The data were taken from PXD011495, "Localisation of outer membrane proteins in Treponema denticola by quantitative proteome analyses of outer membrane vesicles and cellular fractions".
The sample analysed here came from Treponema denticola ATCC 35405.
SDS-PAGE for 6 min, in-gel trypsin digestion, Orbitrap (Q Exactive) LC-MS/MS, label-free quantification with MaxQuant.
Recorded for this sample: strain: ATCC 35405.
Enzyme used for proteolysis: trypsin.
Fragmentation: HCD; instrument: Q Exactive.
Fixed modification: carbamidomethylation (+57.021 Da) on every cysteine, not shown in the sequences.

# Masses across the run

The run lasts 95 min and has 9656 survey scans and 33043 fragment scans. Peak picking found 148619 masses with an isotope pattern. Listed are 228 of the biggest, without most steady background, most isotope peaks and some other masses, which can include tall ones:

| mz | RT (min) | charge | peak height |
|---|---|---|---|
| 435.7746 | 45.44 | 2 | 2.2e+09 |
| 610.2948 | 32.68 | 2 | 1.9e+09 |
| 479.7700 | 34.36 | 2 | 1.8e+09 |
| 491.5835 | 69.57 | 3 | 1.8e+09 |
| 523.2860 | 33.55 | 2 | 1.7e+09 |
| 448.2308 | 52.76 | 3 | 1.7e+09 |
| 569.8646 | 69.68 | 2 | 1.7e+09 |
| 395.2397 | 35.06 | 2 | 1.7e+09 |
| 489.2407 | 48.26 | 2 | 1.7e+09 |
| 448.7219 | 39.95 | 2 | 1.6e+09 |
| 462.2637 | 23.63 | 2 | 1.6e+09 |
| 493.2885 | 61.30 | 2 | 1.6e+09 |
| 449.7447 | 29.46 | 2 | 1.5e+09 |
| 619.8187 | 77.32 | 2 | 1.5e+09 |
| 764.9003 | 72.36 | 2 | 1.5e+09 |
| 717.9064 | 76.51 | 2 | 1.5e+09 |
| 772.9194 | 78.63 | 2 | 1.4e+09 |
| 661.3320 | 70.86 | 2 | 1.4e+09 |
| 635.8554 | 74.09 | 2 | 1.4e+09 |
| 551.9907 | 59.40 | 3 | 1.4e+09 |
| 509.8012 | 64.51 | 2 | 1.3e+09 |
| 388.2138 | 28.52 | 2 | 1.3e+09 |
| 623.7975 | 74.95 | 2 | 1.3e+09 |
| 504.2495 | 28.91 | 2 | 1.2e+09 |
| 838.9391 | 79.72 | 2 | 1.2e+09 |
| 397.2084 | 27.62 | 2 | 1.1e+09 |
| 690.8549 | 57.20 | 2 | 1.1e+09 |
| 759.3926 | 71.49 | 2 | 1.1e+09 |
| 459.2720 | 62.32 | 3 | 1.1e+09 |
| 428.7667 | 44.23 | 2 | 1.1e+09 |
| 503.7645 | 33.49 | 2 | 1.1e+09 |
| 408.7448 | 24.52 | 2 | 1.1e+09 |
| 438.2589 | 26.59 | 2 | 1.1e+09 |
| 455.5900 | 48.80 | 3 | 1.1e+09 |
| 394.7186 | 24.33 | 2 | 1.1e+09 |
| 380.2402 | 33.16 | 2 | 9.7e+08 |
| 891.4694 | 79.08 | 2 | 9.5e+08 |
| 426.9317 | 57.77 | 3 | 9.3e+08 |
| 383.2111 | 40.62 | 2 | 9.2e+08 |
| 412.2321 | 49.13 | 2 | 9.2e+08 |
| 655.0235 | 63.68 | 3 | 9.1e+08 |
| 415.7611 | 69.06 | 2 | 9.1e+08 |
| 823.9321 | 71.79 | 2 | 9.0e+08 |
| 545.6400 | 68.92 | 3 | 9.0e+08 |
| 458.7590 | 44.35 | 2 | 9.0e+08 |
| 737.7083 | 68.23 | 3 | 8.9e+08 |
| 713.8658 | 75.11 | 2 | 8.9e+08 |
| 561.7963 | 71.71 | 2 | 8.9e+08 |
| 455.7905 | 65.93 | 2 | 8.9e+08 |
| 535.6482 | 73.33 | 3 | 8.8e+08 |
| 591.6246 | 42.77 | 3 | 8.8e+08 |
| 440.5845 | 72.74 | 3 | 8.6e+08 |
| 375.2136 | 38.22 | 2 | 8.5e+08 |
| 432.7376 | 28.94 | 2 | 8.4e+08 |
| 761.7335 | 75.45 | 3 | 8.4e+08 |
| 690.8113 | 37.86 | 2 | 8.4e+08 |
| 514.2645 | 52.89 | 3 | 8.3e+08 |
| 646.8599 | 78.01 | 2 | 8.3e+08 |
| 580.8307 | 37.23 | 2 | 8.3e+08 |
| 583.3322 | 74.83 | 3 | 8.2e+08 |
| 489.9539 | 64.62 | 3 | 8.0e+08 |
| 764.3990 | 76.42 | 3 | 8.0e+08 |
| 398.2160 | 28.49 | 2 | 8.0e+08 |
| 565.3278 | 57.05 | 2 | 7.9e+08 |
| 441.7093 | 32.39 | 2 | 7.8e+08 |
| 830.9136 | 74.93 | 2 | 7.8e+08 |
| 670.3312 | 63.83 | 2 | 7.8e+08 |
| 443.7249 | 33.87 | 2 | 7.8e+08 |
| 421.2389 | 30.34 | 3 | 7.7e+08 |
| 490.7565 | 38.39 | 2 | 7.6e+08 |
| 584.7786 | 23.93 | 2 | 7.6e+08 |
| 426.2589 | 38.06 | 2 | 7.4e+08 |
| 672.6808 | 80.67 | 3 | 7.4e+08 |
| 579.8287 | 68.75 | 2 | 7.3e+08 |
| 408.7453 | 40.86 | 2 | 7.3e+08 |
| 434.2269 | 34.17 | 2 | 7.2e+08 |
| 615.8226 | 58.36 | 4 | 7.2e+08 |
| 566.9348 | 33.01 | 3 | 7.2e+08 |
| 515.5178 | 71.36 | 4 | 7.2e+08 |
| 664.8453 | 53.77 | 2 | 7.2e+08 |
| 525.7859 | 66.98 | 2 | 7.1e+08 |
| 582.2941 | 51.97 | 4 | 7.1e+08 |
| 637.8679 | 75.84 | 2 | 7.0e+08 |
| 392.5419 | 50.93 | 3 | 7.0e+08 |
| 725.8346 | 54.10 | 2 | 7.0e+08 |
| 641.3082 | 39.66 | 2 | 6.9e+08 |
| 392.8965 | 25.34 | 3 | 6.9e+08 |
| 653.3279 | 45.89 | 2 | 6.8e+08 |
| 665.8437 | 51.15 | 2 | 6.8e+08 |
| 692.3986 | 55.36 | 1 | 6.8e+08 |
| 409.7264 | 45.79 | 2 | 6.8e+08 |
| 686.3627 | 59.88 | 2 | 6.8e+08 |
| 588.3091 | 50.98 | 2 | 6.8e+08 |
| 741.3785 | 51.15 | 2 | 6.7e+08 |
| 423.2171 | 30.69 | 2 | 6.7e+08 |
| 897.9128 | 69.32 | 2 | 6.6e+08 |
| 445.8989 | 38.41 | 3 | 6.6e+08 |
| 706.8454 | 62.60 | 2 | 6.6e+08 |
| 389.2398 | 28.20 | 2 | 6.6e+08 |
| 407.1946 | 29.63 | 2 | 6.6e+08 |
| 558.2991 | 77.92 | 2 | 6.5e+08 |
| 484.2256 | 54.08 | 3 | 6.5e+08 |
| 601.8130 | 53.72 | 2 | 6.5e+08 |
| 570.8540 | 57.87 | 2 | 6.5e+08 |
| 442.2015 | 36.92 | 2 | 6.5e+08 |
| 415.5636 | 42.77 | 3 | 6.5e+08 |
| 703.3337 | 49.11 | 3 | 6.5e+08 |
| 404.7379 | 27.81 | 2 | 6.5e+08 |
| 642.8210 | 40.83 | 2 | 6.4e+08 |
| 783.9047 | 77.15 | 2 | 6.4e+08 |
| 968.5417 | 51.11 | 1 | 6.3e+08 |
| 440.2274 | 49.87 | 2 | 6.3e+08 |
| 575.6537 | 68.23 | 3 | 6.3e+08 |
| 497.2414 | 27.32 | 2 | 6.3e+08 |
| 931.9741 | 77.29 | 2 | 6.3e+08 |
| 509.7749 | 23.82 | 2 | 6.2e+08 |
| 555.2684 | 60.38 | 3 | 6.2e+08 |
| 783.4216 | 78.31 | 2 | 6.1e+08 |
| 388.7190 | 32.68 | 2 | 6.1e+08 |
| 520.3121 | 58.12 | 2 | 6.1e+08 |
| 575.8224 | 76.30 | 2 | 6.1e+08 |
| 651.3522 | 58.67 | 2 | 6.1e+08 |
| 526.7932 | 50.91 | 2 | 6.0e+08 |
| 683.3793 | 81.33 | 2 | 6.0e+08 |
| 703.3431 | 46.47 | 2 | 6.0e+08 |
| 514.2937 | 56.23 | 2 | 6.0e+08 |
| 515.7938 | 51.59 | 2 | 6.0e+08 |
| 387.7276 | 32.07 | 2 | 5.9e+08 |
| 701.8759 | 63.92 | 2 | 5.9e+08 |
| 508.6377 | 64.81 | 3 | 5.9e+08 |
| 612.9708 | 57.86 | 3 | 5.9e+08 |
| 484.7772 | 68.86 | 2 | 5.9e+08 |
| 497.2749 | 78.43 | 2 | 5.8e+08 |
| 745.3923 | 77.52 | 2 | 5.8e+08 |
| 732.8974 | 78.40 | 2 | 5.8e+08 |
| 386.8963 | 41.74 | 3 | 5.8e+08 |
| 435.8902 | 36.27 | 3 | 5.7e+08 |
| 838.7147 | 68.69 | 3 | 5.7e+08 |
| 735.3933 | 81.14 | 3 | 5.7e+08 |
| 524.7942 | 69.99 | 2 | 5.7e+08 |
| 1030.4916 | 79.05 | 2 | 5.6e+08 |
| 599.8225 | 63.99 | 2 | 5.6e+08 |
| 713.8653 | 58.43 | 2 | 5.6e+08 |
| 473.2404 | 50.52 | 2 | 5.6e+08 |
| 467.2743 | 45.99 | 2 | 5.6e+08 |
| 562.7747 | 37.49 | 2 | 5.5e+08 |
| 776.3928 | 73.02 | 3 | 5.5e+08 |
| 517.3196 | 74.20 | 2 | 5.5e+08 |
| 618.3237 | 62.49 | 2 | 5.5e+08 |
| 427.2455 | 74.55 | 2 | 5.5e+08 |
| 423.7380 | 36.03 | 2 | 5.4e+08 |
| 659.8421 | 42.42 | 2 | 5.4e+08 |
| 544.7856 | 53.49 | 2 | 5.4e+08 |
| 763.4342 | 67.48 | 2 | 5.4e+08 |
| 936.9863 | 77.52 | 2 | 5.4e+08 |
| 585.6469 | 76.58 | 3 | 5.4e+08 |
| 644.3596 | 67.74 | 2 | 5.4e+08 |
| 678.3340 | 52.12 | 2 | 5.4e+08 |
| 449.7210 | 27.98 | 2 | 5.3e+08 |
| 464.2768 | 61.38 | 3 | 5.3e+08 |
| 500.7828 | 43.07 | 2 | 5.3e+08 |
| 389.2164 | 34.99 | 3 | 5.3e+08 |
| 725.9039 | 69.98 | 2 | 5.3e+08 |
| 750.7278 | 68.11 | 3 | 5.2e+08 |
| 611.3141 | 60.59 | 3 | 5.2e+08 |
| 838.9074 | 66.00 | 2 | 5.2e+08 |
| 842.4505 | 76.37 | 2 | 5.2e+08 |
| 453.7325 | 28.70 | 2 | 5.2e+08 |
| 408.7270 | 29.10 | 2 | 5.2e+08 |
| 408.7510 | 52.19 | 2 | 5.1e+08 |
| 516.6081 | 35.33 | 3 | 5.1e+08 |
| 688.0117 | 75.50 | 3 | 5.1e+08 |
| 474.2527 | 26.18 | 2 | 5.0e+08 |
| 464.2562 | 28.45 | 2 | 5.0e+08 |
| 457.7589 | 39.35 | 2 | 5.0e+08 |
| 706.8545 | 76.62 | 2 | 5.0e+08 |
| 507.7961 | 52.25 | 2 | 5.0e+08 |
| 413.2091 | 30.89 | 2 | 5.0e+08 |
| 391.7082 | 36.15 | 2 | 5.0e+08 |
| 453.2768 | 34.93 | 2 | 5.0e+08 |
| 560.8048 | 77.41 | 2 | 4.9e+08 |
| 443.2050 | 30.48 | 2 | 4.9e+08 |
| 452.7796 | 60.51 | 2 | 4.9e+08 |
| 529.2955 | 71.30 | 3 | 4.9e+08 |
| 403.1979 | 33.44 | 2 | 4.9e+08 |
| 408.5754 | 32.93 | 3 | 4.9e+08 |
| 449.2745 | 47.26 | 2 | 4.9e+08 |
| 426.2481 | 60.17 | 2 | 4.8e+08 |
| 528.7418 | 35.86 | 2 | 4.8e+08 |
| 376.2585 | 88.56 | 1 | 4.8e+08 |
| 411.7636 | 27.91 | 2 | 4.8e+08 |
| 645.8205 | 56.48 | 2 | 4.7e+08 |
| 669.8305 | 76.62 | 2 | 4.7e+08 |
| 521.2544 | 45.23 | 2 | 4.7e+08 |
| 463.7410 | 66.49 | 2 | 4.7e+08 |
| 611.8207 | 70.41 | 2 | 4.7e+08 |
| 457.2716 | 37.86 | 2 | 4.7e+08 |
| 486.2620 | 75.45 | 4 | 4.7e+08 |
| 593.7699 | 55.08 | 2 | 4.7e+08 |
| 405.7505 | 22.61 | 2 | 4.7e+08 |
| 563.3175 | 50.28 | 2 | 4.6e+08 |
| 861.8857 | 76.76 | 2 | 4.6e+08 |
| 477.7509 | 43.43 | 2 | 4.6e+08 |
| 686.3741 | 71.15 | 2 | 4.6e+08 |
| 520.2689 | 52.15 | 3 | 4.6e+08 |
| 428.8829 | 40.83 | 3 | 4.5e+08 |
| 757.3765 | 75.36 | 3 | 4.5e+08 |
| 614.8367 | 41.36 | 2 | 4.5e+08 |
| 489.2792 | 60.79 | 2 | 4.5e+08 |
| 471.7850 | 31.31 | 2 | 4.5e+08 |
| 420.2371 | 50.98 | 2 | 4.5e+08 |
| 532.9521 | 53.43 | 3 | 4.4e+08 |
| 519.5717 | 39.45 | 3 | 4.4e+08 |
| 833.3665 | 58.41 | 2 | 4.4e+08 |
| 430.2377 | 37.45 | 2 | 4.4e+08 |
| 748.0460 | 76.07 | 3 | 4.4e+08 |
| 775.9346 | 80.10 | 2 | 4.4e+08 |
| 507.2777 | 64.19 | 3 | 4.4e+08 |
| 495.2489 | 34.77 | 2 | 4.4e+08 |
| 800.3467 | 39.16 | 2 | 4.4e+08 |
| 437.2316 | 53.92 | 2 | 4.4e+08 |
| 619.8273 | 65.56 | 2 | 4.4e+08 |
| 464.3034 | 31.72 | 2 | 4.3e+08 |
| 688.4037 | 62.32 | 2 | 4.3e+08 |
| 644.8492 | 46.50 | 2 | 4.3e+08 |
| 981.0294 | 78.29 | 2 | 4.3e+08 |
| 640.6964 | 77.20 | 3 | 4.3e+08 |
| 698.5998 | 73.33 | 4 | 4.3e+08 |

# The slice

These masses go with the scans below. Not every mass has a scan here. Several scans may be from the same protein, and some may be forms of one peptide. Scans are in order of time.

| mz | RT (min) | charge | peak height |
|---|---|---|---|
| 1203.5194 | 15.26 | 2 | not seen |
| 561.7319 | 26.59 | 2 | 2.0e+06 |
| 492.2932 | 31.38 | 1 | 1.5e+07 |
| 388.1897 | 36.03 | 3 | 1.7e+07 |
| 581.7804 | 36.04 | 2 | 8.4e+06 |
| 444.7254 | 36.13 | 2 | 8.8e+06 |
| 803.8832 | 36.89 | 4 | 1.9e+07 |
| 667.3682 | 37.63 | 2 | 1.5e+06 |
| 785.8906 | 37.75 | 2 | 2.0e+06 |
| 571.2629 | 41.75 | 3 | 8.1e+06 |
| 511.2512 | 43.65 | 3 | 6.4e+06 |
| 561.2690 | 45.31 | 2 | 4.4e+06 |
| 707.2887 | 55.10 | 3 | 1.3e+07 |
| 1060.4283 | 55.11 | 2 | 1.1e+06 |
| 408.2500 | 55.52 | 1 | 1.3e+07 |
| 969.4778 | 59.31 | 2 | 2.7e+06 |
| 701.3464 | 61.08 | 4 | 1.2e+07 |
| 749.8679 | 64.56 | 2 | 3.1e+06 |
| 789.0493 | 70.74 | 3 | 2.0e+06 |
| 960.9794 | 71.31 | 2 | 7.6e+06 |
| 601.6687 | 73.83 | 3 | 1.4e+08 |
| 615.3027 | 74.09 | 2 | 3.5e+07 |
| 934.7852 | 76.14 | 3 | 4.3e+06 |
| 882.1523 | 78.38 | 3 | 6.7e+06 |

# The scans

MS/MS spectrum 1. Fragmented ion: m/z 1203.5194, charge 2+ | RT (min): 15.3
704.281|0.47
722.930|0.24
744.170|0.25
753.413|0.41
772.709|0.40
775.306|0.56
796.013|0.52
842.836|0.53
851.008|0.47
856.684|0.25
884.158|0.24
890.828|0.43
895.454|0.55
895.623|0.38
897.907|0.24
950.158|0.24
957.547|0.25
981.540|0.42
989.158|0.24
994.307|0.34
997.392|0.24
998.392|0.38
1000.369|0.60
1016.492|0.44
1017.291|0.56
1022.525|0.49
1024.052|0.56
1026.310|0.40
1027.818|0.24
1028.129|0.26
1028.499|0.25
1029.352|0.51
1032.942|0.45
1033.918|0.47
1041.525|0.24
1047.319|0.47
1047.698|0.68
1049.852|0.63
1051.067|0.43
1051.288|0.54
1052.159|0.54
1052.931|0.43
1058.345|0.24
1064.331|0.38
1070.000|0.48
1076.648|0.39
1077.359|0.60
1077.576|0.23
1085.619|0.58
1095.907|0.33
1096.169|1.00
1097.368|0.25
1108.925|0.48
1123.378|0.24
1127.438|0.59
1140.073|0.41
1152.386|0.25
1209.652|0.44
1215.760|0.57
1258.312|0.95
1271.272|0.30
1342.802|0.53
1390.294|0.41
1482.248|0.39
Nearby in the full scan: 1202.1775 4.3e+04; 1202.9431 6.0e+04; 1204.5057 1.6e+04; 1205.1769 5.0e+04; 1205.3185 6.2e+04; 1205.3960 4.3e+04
Fragment matches: -
Putative IDs: no peptide assigned

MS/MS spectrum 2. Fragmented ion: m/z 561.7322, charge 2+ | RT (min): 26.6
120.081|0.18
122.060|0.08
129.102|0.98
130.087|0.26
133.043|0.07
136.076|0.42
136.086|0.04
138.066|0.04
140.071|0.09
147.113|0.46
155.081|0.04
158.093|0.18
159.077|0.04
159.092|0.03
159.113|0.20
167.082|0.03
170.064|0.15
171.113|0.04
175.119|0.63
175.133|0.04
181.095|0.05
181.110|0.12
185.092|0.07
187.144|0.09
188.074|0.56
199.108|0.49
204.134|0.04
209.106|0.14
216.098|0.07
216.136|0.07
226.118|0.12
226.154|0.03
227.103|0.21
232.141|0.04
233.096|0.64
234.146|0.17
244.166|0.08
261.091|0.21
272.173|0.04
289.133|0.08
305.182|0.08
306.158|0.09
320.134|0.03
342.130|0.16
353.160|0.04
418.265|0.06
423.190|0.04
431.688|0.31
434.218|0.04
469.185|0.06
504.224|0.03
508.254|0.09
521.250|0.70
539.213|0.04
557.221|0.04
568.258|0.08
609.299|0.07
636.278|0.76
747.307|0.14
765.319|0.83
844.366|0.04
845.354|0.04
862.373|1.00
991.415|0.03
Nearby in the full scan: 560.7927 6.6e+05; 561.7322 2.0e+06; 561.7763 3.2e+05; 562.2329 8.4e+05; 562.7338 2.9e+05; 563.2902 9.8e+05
Fragment matches: 175.12 is y1 +R, 306.16 is y2 +M, 434.22 is y3 +Q, 521.25 is y4 +S, 636.28 is y5 +D, 765.32 is y6 +E, 862.37 is y7 +P, 431.69 is y7++, 991.42 is y8 +E, 261.09 is b2 +ME, 158.09 is y1-NH3, 289.13 is y2-NH3, 504.22 is y4-NH3, 747.31 is y6-H2O, 844.37 is y7-H2O, 845.35 is y7-NH3, 233.10 is a2, 199.11 is int. EP-CO, 216.10 is int. SQ, 227.10 is int. EP, 342.13 is int. PED, 557.22 is int. PEDSQ
Putative IDs:
#1 MEPEDSQMR - 99%
Protein: PpiC domain-containing protein (TDE_2526, Q73JW1)

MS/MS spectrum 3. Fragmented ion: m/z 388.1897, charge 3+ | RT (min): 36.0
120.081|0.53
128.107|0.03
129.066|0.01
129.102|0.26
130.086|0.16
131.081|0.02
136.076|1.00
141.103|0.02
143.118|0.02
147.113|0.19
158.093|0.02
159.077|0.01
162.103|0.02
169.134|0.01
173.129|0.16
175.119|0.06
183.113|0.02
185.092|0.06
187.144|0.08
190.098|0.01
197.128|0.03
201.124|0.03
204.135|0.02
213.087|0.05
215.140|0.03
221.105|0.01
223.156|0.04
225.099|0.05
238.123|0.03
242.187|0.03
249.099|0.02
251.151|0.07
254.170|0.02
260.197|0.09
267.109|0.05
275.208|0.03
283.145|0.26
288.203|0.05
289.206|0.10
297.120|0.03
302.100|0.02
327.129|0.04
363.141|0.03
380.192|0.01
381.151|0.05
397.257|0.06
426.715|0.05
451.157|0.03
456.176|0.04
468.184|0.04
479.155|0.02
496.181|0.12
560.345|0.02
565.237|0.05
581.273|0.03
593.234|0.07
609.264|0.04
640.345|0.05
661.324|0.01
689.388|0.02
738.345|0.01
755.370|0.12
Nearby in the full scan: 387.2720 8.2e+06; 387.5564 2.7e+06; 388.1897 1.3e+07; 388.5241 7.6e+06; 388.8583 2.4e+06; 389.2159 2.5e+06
Fragment matches: 147.11 is y1 +K, 260.20 is y2 +L, 397.26 is y3 +H, 640.35 is y5 +NE, 755.37 is y6 +D, 426.72 is y7++ +P, 129.10 is y1-H2O, 130.09 is y1-NH3, 242.19 is y2-H2O, 738.35 is y6-NH3, 283.15 is a2, 185.09 is int. PD-CO, 213.09 is int. PD, 223.16 is int. HL-CO, 249.10 is int. EH-H2O, 251.15 is int. HL, 267.11 is int. EH, 327.13 is int. PDN, 363.14 is int. NEH-H2O, 380.19 is int. EHL, 381.15 is int. NEH, 456.18 is int. PDNE, 496.18 is int. DNEH, 593.23 is int. PDNEH, 120.08 is immonium F, 136.08 is immonium Y
Putative IDs:
#1 YFPDNEHLK - 99%
Protein: PpiC domain-containing protein (TDE_2526, Q73JW1)

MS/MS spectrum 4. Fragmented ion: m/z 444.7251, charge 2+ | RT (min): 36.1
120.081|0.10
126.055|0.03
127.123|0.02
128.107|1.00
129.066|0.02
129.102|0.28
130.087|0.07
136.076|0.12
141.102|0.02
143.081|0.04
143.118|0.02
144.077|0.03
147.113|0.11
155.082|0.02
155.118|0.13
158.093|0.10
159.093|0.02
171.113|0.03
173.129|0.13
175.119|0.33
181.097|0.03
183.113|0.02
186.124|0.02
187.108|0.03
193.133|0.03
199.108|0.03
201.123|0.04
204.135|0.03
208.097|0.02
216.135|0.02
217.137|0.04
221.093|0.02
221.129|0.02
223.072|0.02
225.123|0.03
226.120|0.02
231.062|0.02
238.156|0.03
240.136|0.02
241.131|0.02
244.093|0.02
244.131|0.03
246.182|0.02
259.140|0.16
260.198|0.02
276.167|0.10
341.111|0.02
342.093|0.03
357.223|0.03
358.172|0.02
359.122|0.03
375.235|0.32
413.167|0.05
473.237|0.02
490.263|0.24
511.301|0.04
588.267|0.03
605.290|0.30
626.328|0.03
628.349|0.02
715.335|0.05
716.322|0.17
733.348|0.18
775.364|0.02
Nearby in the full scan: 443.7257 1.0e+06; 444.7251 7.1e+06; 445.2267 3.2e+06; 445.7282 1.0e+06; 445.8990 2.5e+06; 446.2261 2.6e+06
Fragment matches: -
Putative IDs: no peptide assigned

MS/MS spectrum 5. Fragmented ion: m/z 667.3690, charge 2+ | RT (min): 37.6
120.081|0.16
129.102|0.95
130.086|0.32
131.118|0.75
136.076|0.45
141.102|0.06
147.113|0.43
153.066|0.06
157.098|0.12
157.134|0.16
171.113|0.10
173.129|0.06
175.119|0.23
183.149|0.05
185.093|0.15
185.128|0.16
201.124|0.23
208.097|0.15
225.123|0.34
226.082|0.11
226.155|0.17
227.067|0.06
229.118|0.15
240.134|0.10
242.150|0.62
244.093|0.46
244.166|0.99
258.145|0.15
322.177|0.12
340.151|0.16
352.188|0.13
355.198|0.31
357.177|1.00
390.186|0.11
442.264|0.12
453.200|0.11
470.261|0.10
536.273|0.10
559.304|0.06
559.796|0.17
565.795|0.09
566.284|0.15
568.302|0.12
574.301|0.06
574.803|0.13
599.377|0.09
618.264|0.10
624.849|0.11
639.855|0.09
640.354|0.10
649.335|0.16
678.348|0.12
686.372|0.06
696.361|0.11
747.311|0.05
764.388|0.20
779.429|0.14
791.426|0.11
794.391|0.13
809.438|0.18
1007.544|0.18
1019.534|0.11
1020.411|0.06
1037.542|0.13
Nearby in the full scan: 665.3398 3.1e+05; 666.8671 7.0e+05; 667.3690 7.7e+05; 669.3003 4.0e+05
Fragment matches: -
Putative IDs: not identified

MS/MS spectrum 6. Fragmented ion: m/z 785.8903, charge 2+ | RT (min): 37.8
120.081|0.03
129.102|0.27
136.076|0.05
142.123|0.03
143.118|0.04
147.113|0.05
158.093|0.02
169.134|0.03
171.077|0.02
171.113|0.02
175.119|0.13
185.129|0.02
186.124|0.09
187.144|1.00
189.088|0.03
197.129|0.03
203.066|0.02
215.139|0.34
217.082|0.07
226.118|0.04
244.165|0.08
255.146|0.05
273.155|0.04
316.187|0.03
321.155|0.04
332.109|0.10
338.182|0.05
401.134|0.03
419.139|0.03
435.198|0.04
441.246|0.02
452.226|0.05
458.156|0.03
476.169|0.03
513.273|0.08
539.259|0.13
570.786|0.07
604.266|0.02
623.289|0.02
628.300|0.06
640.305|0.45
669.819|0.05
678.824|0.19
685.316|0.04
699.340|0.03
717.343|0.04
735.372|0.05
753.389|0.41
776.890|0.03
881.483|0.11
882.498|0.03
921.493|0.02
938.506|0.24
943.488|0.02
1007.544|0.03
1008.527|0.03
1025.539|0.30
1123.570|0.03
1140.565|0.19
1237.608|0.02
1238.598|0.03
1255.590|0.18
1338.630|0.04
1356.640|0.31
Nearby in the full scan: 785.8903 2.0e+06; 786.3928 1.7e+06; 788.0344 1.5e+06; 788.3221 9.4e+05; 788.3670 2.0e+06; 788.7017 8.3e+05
Fragment matches: 175.12 is y1 +R, 338.18 is y2 +Y, 452.23 is y3 +N, 539.26 is y4 +S, 640.31 is y5 +T, 753.39 is y6 +I, 881.48 is y7 +K, 441.25 is y7++, 938.51 is y8 +G, 1025.54 is y9 +S, 513.27 is y9++, 1140.57 is y10 +D, 570.79 is y10++, 1255.59 is y11 +D, 628.30 is y11++, 1356.64 is y12 +T, 678.82 is y12++, 735.37 is y13++ +L, 215.14 is b2 +TL, 316.19 is b3 +T, 158.09 is y1-NH3, 321.16 is y2-NH3, 435.20 is y3-NH3, 1338.63 is y12-H2O, 669.82 is y12-H2O++, 197.13 is b2-H2O, 187.14 is a2, 776.89 is parent-H2O++, 171.08 is int. TS-H2O, 186.12 is int. GK, 189.09 is int. TS, 203.07 is int. DS, 217.08 is int. TD, 255.15 is int. SGK-H2O, 273.16 is int. SGK, 332.11 is int. TDD, 419.14 is int. TDDS, 136.08 is immonium Y
Putative IDs:
#1 TLTDDSGKITSNYR - 99%
Protein: PpiC domain-containing protein (TDE_2526, Q73JW1)

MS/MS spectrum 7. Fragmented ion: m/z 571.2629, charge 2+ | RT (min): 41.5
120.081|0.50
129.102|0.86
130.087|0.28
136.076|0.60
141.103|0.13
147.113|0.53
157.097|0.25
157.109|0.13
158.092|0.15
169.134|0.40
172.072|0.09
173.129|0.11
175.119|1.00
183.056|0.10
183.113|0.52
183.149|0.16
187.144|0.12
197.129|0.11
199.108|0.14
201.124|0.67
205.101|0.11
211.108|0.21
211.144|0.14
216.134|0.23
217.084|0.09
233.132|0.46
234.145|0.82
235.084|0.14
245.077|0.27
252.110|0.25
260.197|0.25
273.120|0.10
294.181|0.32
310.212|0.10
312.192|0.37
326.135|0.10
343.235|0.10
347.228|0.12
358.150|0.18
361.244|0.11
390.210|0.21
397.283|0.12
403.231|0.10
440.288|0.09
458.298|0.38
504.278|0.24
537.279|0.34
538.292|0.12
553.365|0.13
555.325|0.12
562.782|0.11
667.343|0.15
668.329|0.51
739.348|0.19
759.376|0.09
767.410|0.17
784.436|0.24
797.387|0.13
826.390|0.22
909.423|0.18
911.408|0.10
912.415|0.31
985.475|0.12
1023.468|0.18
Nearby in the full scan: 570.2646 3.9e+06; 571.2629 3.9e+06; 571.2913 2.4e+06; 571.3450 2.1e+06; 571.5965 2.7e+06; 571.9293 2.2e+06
Fragment matches: 175.12 is y1 +R, 403.23 is y3 +LD, 504.28 is y4 +T, 667.34 is y5 +Y, 911.41 is y7 +DE, 157.11 is y1-H2O, 158.09 is y1-NH3, 273.12 is y2-NH3, 211.11 is b2-H2O, 326.14 is b3-H2O, 201.12 is a2, 136.08 is immonium Y, 912.42 is y7 13C
Putative IDs:
#1 EVDEYTLDR via the M+2 peak - 90%
Protein: PpiC domain-containing protein (TDE_2526, Q73JW1)

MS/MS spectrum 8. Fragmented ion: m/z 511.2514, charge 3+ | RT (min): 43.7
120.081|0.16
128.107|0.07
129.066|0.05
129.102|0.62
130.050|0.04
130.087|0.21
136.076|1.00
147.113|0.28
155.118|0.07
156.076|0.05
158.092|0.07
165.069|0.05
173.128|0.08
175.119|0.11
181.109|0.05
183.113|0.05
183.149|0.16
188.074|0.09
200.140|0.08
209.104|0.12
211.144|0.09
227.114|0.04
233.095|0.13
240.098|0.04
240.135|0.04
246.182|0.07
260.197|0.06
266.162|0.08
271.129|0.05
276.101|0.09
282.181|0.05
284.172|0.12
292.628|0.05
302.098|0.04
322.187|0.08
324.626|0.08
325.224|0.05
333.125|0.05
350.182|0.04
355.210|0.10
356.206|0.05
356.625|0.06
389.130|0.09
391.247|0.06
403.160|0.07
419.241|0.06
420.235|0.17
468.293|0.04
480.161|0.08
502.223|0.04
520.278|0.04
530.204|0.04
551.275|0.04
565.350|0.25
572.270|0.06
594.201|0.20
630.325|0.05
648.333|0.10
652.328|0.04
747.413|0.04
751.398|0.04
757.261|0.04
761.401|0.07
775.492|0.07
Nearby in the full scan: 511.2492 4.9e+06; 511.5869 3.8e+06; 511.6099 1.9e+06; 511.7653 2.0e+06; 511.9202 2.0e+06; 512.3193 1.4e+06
Fragment matches: 147.11 is y1 +K, 284.17 is y2 +H, 355.21 is y3 +A, 468.29 is y4 +I, 565.35 is y5 +P, 775.49 is y7 +PL, 276.10 is b2 +M(ox)Q, 333.13 is b3 +G, 480.16 is b4 +M(ox), 594.20 is b5 +N, 757.26 is b6 +Y, 129.10 is y1-H2O, 130.09 is y1-NH3, 266.16 is y2-H2O, 530.20 is b5-CH4SO, 282.18 is int. PIA, 322.19 is int. IAH, 419.24 is int. PIAH, 136.08 is immonium Y
Putative IDs:
#1 M(ox)QGM(ox)NYPLPIAHK - 99%
Protein: PpiC domain-containing protein (TDE_2526, Q73JW1)

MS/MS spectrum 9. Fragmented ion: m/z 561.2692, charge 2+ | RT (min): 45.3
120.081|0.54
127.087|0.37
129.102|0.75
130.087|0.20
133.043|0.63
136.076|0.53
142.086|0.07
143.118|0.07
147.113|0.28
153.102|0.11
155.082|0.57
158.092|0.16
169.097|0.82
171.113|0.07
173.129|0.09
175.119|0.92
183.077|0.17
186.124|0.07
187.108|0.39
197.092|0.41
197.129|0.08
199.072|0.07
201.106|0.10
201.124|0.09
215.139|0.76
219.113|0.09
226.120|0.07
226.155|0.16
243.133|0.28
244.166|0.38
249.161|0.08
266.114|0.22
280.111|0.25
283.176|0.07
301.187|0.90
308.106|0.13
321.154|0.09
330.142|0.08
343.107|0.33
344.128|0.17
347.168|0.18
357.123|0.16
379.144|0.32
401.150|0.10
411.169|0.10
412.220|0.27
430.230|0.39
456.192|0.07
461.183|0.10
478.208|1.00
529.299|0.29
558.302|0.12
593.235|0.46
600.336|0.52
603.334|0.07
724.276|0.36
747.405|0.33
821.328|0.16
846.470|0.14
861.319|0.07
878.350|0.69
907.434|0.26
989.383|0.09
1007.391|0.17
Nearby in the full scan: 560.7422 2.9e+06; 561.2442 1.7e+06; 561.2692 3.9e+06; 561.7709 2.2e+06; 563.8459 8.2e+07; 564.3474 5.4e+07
Fragment matches: 147.11 is y1 +K, 244.17 is y2 +P, 301.19 is y3 +G, 430.23 is y4 +E, 529.30 is y5 +V, 600.34 is y6 +A, 747.41 is y7 +F, 907.43 is y8 +C, 593.24 is b5, 129.10 is y1-H2O, 130.09 is y1-NH3, 226.16 is y2-H2O, 283.18 is y3-H2O, 412.22 is y4-H2O, 197.09 is b2-H2O, 357.12 is b3-H2O, 187.11 is a2, 379.14 is int. ACF, 120.08 is immonium F, 133.04 is immonium C(cam)
Putative IDs:
#1 E(me)ACFAVEGPK - 90%

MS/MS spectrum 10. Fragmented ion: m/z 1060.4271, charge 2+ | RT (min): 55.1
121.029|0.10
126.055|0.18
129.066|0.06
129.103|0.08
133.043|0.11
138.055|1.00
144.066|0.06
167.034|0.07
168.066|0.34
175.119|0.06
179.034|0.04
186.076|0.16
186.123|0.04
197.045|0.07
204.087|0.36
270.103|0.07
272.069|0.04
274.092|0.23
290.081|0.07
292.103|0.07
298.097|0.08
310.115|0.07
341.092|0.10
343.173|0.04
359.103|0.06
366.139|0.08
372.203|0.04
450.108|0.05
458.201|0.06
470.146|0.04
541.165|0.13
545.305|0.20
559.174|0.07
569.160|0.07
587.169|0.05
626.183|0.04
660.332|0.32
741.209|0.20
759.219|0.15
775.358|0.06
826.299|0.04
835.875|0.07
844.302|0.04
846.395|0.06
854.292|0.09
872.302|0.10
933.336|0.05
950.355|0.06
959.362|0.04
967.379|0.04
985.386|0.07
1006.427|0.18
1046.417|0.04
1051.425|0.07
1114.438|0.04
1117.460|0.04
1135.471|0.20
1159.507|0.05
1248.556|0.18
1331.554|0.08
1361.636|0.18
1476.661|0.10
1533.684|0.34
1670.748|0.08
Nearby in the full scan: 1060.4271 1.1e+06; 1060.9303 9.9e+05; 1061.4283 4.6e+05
Fragment matches: 545.31 is y5, 660.33 is y6 +D, 775.36 is y7 +D, 846.40 is y8 +A, 1006.43 is y9 +C, 1135.47 is y10 +E, 1248.56 is y11 +L, 1361.64 is y12 +L, 1476.66 is y13 +D, 1533.68 is y14 +G, 1670.75 is y15 +H, 835.88 is y15++, 290.08 is b2 +EC, 450.11 is b3 +C, 587.17 is b4 +H, 759.22 is b6 +GD, 872.30 is b7 +L, 985.39 is b8 +L, 1114.44 is b9 +E, 959.36 is b16++, 1117.46 is y10-H2O, 272.07 is b2-H2O, 569.16 is b4-H2O, 626.18 is b5-H2O, 741.21 is b6-H2O, 854.29 is b7-H2O, 967.38 is b8-H2O, 950.36 is b16-H2O++, 559.17 is a4, 844.30 is a7, 1051.43 is parent-H2O++, 270.10 is int. CH-CO, 298.10 is int. CH, 310.12 is int. HGD, 343.17 is int. DRA, 458.20 is int. ADDR, 470.15 is int. CHGD, 133.04 is immonium C(cam)
Putative IDs:
#1 ECCHGDLLECADDRADLA - 99%

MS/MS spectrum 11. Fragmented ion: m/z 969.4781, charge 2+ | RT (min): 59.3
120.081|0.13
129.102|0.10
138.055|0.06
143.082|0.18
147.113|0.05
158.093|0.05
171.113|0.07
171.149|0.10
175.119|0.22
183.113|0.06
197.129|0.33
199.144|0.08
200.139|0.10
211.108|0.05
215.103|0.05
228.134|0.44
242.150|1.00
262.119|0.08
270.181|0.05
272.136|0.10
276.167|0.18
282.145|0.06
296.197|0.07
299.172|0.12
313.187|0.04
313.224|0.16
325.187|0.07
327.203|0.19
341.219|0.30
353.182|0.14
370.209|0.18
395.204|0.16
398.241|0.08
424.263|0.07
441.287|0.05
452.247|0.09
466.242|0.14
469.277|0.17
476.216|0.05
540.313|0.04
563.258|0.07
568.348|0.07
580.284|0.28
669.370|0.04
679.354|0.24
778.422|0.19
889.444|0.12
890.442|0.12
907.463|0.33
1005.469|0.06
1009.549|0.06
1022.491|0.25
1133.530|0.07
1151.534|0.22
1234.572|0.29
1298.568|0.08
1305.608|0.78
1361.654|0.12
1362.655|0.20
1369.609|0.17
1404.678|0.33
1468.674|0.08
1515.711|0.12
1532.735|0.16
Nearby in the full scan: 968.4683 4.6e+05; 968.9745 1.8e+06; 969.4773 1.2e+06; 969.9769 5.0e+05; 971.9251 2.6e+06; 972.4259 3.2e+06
Fragment matches: 175.12 is y1 +R, 395.20 is y3 +GY, 466.24 is y4 +A, 580.28 is y5 +N, 679.35 is y6 +V, 778.42 is y7 +V, 907.46 is y8 +E, 1022.49 is y9 +D, 1151.53 is y10 +E, 1298.57 is y11 +M(ox), 1369.61 is y12 +A, 1468.67 is y13 +V, 143.08 is b2 +AA, 242.15 is b3 +V, 341.22 is b4 +V, 469.28 is b5 +Q, 568.35 is b6 +V, 158.09 is y1-NH3, 563.26 is y5-NH3, 890.44 is y8-NH3, 1005.47 is y9-NH3, 1133.53 is y10-H2O, 1234.57 is y11-CH4SO, 1305.61 is y12-CH4SO, 1404.68 is y13-CH4SO, 1532.74 is y14-CH4SO, 452.25 is b5-NH3, 313.22 is a4, 171.11 is int. AV, 171.15 is int. VV-CO, 199.14 is int. VV, 200.14 is int. VQ-CO, 228.13 is int. VQ, 270.18 is int. AVV, 299.17 is int. QVA, 313.19 is int. VVN, 327.20 is int. VVQ, 398.24 is int. AVVQ
Putative IDs:
#1 AAVVQVAM(ox)EDEVVNAGYR via the M+1 peak - 99%
Protein: PpiC domain-containing protein (TDE_2526, Q73JW1)

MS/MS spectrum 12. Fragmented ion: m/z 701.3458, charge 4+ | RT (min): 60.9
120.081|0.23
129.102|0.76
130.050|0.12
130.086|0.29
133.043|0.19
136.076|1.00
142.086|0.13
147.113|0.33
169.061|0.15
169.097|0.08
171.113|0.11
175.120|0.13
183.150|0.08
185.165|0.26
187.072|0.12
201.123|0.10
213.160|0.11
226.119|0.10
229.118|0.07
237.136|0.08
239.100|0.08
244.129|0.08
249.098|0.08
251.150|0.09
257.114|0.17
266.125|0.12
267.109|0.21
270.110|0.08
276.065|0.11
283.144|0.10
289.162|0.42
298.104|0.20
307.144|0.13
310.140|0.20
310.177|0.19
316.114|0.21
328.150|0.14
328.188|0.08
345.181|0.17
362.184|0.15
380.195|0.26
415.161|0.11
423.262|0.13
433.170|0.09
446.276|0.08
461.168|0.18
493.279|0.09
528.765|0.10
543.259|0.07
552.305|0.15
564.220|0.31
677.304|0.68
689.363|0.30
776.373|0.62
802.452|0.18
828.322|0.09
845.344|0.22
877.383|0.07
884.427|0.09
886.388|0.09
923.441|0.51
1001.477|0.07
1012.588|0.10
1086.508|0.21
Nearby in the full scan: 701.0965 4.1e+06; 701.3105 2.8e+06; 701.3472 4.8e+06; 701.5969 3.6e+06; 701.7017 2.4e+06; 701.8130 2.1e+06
Fragment matches: -
Putative IDs: none found

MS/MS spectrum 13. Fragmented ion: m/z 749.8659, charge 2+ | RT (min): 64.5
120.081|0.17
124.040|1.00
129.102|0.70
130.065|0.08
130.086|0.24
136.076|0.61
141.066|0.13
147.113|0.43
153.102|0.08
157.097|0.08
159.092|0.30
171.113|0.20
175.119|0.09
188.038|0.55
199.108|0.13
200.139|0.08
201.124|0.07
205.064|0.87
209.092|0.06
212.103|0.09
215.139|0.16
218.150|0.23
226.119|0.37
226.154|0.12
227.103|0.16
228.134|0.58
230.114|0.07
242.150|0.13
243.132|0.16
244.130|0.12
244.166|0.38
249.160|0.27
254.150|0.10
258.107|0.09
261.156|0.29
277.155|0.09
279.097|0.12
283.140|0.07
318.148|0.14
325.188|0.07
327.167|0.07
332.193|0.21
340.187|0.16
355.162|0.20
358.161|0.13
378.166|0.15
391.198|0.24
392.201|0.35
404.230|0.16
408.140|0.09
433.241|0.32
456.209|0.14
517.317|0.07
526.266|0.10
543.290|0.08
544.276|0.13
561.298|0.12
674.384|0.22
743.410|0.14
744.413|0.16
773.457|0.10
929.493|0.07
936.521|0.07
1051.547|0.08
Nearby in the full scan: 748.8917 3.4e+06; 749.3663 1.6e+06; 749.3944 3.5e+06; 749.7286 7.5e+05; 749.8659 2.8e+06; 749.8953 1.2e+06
Fragment matches: 147.11 is y1 +K, 261.16 is y2 +N, 332.19 is y3 +A, 433.24 is y4 +T, 561.30 is y5 +Q, 674.38 is y6 +L, 773.46 is y7 +V, 936.52 is y8 +Y, 1051.55 is y9 +D, 205.06 is b2 +GM(ox), 318.15 is b3 +L, 129.10 is y1-H2O, 130.09 is y1-NH3, 244.13 is y2-NH3, 543.29 is y5-H2O, 544.28 is y5-NH3, 141.07 is b2-CH4SO, 254.15 is b3-CH4SO, 358.16 is int. LED, 378.17 is int. DYV, 408.14 is int. EDY, 136.08 is immonium Y
Putative IDs:
#1 GM(ox)LEDYVLQTANK via the M+1 peak - 99%
Protein: PpiC domain-containing protein (TDE_2526, Q73JW1)

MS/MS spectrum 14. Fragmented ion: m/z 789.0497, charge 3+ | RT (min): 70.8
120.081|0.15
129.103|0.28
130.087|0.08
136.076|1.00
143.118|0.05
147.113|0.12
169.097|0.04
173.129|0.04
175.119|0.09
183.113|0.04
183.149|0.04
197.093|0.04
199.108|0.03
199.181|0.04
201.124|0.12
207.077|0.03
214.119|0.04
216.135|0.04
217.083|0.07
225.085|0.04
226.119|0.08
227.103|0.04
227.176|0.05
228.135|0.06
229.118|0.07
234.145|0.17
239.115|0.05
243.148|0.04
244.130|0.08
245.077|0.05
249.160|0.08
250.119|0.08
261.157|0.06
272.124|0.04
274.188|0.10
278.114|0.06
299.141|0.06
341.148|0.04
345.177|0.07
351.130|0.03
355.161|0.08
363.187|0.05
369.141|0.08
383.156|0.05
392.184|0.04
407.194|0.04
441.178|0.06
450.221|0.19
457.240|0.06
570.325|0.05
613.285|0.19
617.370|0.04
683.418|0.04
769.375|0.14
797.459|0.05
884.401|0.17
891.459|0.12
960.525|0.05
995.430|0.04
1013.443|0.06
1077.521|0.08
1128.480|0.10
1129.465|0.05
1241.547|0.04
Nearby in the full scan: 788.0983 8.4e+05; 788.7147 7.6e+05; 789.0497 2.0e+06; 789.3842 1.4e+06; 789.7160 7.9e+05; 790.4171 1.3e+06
Fragment matches: 147.11 is y1 +K, 234.15 is y2 +S, 363.19 is y3 +E, 450.22 is y4 +S, 613.29 is y5 +Y, 769.38 is y7 +GV, 884.40 is y8 +N(deam), 1013.44 is y9 +E, 1128.48 is y10 +D, 1241.55 is y11 +L, 214.12 is b2 +VN, 457.24 is b4 +KD, 570.33 is b5 +L, 683.42 is b6 +I, 797.46 is b7 +N, 960.53 is b8 +Y, 129.10 is y1-H2O, 130.09 is y1-NH3, 216.14 is y2-H2O, 345.18 is y3-H2O, 995.43 is y9-H2O, 197.09 is b2-NH3, 199.18 is int. LI-CO, 201.12 is int. DL-CO, 217.08 is int. SE, 227.18 is int. LI, 228.14 is int. IN, 229.12 is int. DL, 243.15 is int. NK, 244.13 is int. KD, 245.08 is int. DE, 250.12 is int. NY-CO, 272.12 is int. N(deam)GV, 278.11 is int. NY, 392.18 is int. YLD, 407.19 is int. GVYS, 441.18 is int. NYY, 136.08 is immonium Y
Putative IDs:
#1 VNKDLINYYLDEN(deam)GVYSESK via the M+1 peak - 90%
Protein: PpiC domain-containing protein (TDE_2526, Q73JW1)

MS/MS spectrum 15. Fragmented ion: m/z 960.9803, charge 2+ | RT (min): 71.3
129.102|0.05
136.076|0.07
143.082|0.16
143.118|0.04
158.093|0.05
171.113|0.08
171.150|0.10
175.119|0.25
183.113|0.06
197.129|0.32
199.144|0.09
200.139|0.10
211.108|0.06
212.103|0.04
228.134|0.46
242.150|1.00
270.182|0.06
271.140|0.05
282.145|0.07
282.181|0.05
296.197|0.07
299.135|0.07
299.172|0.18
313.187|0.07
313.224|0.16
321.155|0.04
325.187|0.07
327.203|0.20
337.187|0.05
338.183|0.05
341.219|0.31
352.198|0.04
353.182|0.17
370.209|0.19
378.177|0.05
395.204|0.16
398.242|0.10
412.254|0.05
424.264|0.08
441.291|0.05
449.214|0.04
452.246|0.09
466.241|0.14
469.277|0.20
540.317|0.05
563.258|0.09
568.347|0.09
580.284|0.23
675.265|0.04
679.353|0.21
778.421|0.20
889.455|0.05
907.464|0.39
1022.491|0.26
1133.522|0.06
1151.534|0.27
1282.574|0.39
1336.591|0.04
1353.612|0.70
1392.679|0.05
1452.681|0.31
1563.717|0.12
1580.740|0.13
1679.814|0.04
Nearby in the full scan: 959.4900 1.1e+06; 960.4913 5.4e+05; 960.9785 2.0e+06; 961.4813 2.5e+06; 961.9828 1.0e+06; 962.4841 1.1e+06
Fragment matches: 175.12 is y1 +R, 338.18 is y2 +Y, 395.20 is y3 +G, 466.24 is y4 +A, 580.28 is y5 +N, 679.35 is y6 +V, 778.42 is y7 +V, 907.46 is y8 +E, 1022.49 is y9 +D, 1151.53 is y10 +E, 1282.57 is y11 +M, 1353.61 is y12 +A, 1452.68 is y13 +V, 1580.74 is y14 +Q, 1679.81 is y15 +V, 143.08 is b2 +AA, 242.15 is b3 +V, 341.22 is b4 +V, 469.28 is b5 +Q, 568.35 is b6 +V, 158.09 is y1-NH3, 321.16 is y2-NH3, 378.18 is y3-NH3, 449.21 is y4-NH3, 563.26 is y5-NH3, 889.46 is y8-H2O, 1133.52 is y10-H2O, 1336.59 is y12-NH3, 1563.72 is y14-NH3, 452.25 is b5-NH3, 313.22 is a4, 143.12 is int. AV-CO, 171.11 is int. AV, 171.15 is int. VV-CO, 199.14 is int. VV, 200.14 is int. VQ-CO, 228.13 is int. VQ, 270.18 is int. AVV, 299.17 is int. QVA, 313.19 is int. VVN, 327.20 is int. VVQ, 398.24 is int. AVVQ, 136.08 is immonium Y
Putative IDs:
#1 AAVVQVAMEDEVVNAGYR - 99%
Protein: PpiC domain-containing protein (TDE_2526, Q73JW1)

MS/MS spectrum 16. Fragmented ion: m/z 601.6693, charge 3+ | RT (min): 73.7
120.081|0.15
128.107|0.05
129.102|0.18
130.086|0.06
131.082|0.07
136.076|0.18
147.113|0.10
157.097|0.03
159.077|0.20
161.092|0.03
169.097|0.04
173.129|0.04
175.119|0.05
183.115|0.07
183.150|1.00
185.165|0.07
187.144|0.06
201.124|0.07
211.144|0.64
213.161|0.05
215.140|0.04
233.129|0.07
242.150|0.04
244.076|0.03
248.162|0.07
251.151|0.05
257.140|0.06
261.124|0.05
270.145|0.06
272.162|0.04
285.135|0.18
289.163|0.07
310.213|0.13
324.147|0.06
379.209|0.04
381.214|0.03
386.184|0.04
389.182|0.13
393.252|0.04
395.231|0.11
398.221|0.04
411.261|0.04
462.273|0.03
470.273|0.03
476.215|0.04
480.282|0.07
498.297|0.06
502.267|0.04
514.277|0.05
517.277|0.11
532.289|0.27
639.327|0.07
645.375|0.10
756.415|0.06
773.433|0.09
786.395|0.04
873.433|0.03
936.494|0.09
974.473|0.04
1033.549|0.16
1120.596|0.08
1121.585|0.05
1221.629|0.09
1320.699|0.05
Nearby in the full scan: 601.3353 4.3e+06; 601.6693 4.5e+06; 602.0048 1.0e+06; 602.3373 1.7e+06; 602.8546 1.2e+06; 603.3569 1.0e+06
Fragment matches: -
Putative IDs: unknown

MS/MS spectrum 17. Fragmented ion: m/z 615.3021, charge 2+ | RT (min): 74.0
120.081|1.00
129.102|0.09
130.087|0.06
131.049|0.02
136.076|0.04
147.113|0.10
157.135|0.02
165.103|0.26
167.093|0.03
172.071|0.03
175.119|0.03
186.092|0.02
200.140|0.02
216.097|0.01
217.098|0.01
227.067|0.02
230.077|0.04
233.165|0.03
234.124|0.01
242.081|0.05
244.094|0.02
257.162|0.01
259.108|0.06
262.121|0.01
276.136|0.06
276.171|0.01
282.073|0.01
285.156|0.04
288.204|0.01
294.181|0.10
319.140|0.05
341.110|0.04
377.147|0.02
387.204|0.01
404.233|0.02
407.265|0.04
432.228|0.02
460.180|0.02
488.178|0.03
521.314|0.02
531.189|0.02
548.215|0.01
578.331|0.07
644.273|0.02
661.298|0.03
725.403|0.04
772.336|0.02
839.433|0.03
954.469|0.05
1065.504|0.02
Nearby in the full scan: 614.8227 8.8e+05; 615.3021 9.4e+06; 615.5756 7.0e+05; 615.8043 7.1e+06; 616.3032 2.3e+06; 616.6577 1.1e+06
Fragment matches: 147.11 is y1 +K, 294.18 is y2 +F, 407.27 is y3 +L, 521.31 is y4 +N, 578.33 is y5 +G, 725.40 is y6 +F, 839.43 is y7 +N, 954.47 is y8 +D, 276.14 is b2 +FQ, 129.10 is y1-H2O, 130.09 is y1-NH3, 276.17 is y2-H2O, 1065.50 is y9-NH3, 259.11 is b2-NH3, 488.18 is b4-NH3, 172.07 is int. GN, 216.10 is int. QD-CO, 230.08 is int. DN, 234.12 is int. NF-CO, 244.09 is int. QD, 262.12 is int. NF, 285.16 is int. GNL, 319.14 is int. NFG, 377.15 is int. DNF, 432.23 is int. FGNL, 120.08 is immonium F
Putative IDs:
#1 FQDNFGNLFK - 99%
Protein: PpiC domain-containing protein (TDE_2526, Q73JW1)

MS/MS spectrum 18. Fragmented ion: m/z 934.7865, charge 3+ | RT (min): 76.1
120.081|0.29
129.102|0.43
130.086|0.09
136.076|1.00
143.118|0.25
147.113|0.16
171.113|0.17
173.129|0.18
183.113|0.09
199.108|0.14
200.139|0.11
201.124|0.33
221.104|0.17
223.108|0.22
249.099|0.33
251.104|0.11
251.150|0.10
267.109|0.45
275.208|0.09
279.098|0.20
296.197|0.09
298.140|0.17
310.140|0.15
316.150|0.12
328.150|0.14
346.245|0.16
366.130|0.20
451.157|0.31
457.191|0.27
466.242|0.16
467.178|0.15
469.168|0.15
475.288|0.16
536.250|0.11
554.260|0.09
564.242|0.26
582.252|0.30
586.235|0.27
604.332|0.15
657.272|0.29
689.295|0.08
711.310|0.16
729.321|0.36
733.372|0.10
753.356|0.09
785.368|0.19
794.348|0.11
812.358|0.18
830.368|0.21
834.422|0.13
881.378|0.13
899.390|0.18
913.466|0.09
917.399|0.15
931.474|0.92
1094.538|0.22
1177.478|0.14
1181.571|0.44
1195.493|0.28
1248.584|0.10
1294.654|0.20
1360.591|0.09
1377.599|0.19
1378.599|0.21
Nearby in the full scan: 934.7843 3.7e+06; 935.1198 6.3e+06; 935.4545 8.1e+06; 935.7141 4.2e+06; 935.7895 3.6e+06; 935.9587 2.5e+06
Fragment matches: 147.11 is y1 +K, 275.21 is y2 +K, 346.25 is y3 +A, 475.29 is y4 +E, 604.33 is y5 +E, 733.37 is y6 +E, 834.42 is y7 +T, 931.47 is y8 +P, 466.24 is y8++, 1094.54 is y9 +Y, 1181.57 is y10 +S, 1294.65 is y11 +L, 267.11 is b2 +EH, 469.17 is b4 +SD, 582.25 is b5 +L, 729.32 is b6 +F, 830.37 is b7 +T, 917.40 is b8 +S, 1195.49 is b10 +YD, 129.10 is y1-H2O, 130.09 is y1-NH3, 913.47 is y8-H2O, 249.10 is b2-H2O, 451.16 is b4-H2O, 564.24 is b5-H2O, 711.31 is b6-H2O, 812.36 is b7-H2O, 899.39 is b8-H2O, 1177.48 is b10-H2O, 1377.60 is b12-H2O, 554.26 is a5, 171.11 is int. PT-CO, 173.13 is int. LS-CO, 183.11 is int. LS-H2O, 199.11 is int. PT, 200.14 is int. AK, 201.12 is int. LS, 223.11 is int. SY-CO, 251.10 is int. SY, 279.10 is int. YD, 298.14 is int. SDL-H2O, 310.14 is int. PTE-H2O, 316.15 is int. SDL, 328.15 is int. PTE, 366.13 is int. SYD, 457.19 is int. PTEE, 467.18 is int. TSYD, 586.24 is int. PTEEE, 657.27 is int. PTEEEA, 120.08 is immonium F, 136.08 is immonium Y, 1378.60 is b12-H2O 13C
Putative IDs:
#1 EHSDLFTSYDLSLLSYPTEEEAKK - 99%
Protein: PpiC domain-containing protein (TDE_2526, Q73JW1)

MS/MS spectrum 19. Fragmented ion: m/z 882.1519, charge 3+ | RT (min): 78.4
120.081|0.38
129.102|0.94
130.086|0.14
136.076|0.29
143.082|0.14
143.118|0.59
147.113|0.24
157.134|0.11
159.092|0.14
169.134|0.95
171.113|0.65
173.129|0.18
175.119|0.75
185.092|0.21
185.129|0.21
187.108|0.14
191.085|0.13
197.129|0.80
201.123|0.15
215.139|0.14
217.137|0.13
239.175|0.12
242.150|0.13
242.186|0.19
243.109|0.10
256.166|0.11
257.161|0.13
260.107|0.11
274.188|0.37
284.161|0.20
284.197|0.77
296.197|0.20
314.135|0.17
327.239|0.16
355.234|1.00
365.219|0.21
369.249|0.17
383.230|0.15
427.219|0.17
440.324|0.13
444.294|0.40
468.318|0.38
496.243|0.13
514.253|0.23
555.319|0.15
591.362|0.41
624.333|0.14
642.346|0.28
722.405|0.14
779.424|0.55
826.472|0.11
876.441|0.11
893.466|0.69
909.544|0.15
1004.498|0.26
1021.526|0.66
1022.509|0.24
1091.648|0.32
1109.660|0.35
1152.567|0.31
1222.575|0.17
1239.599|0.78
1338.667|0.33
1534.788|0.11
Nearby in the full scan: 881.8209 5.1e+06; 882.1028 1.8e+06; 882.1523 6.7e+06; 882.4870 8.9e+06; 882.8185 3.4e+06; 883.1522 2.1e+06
Fragment matches: 175.12 is y1 +R, 274.19 is y2 +V, 444.29 is y4 +GI, 591.36 is y5 +F, 722.41 is y6 +M, 779.42 is y7 +G, 893.47 is y8 +N, 1021.53 is y9 +Q, 1152.57 is y10 +M, 1239.60 is y11 +S, 1338.67 is y12 +V, 1534.79 is y14 +PV, 171.11 is b2 +AV, 284.20 is b3 +L, 355.23 is b4 +A, 468.32 is b5 +L, 909.54 is b9, 1109.66 is b11 +LS, 257.16 is y2-NH3, 876.44 is y8-NH3, 1004.50 is y9-NH3, 1222.58 is y11-NH3, 1091.65 is b11-H2O, 143.12 is a2, 327.24 is a4, 440.32 is a5, 157.13 is int. LA-CO, 169.13 is int. PV-CO, 173.13 is int. LS-CO, 185.09 is int. PS, 185.13 is int. LA, 187.11 is int. VS, 197.13 is int. PV, 201.12 is int. LS, 242.19 is int. LK, 243.11 is int. QN, 260.11 is int. MQ, 284.16 is int. SPV, 296.20 is int. PVV, 314.14 is int. PSE, 383.23 is int. SPVV, 427.22 is int. PSEL, 514.25 is int. PSELS, 120.08 is immonium F
Putative IDs:
#1 AVLALKPSELSPVVSMQNGMFGIVR via the M+1 peak - 99%
Protein: PpiC domain-containing protein (TDE_2526, Q73JW1)

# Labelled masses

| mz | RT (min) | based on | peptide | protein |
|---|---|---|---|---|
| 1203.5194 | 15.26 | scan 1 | no label | - |
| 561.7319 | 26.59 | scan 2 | MEPEDSQMR | PpiC domain-containing protein (Q73JW1) |
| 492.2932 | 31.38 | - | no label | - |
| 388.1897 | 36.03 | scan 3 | YFPDNEHLK | PpiC domain-containing protein (Q73JW1) |
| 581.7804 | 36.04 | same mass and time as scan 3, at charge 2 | YFPDNEHLK | PpiC domain-containing protein (Q73JW1) |
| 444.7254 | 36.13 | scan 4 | no label | - |
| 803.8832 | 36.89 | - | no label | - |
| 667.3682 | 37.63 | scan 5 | no label | - |
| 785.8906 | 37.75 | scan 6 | TLTDDSGKITSNYR | PpiC domain-containing protein (Q73JW1) |
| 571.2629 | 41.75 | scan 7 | EVDEYTLDR via the M+2 peak | PpiC domain-containing protein (Q73JW1) |
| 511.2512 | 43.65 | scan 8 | M(ox)QGM(ox)NYPLPIAHK | PpiC domain-containing protein (Q73JW1) |
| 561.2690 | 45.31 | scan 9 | E(me)ACFAVEGPK | - |
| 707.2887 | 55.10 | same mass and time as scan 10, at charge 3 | ECCHGDLLECADDRADLA | - |
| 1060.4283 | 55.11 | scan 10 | ECCHGDLLECADDRADLA | - |
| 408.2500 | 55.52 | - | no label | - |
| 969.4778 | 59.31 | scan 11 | AAVVQVAM(ox)EDEVVNAGYR via the M+1 peak | PpiC domain-containing protein (Q73JW1) |
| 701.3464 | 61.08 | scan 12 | no label | - |
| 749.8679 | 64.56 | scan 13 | GM(ox)LEDYVLQTANK via the M+1 peak | PpiC domain-containing protein (Q73JW1) |
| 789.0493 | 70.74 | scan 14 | VNKDLINYYLDEN(deam)GVYSESK via the M+1 peak | PpiC domain-containing protein (Q73JW1) |
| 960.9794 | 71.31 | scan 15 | AAVVQVAMEDEVVNAGYR | PpiC domain-containing protein (Q73JW1) |
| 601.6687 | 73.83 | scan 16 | no label | - |
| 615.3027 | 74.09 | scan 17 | FQDNFGNLFK | PpiC domain-containing protein (Q73JW1) |
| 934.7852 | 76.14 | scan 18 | EHSDLFTSYDLSLLSYPTEEEAKK | PpiC domain-containing protein (Q73JW1) |
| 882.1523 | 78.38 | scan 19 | AVLALKPSELSPVVSMQNGMFGIVR via the M+1 peak | PpiC domain-containing protein (Q73JW1) |

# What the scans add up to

- Scans 2, 3, 6, 7, 8, 11, 13, 14, 15, 17, 18 and 19: 11 peptides of PpiC domain-containing protein (TDE_2526, Q73JW1). These scans cover residues 45-53, 67-84, 90-109, 188-211, 234-247, 253-286, 315-327, 417-425, 449-461 and 473-482 of its 482 residues.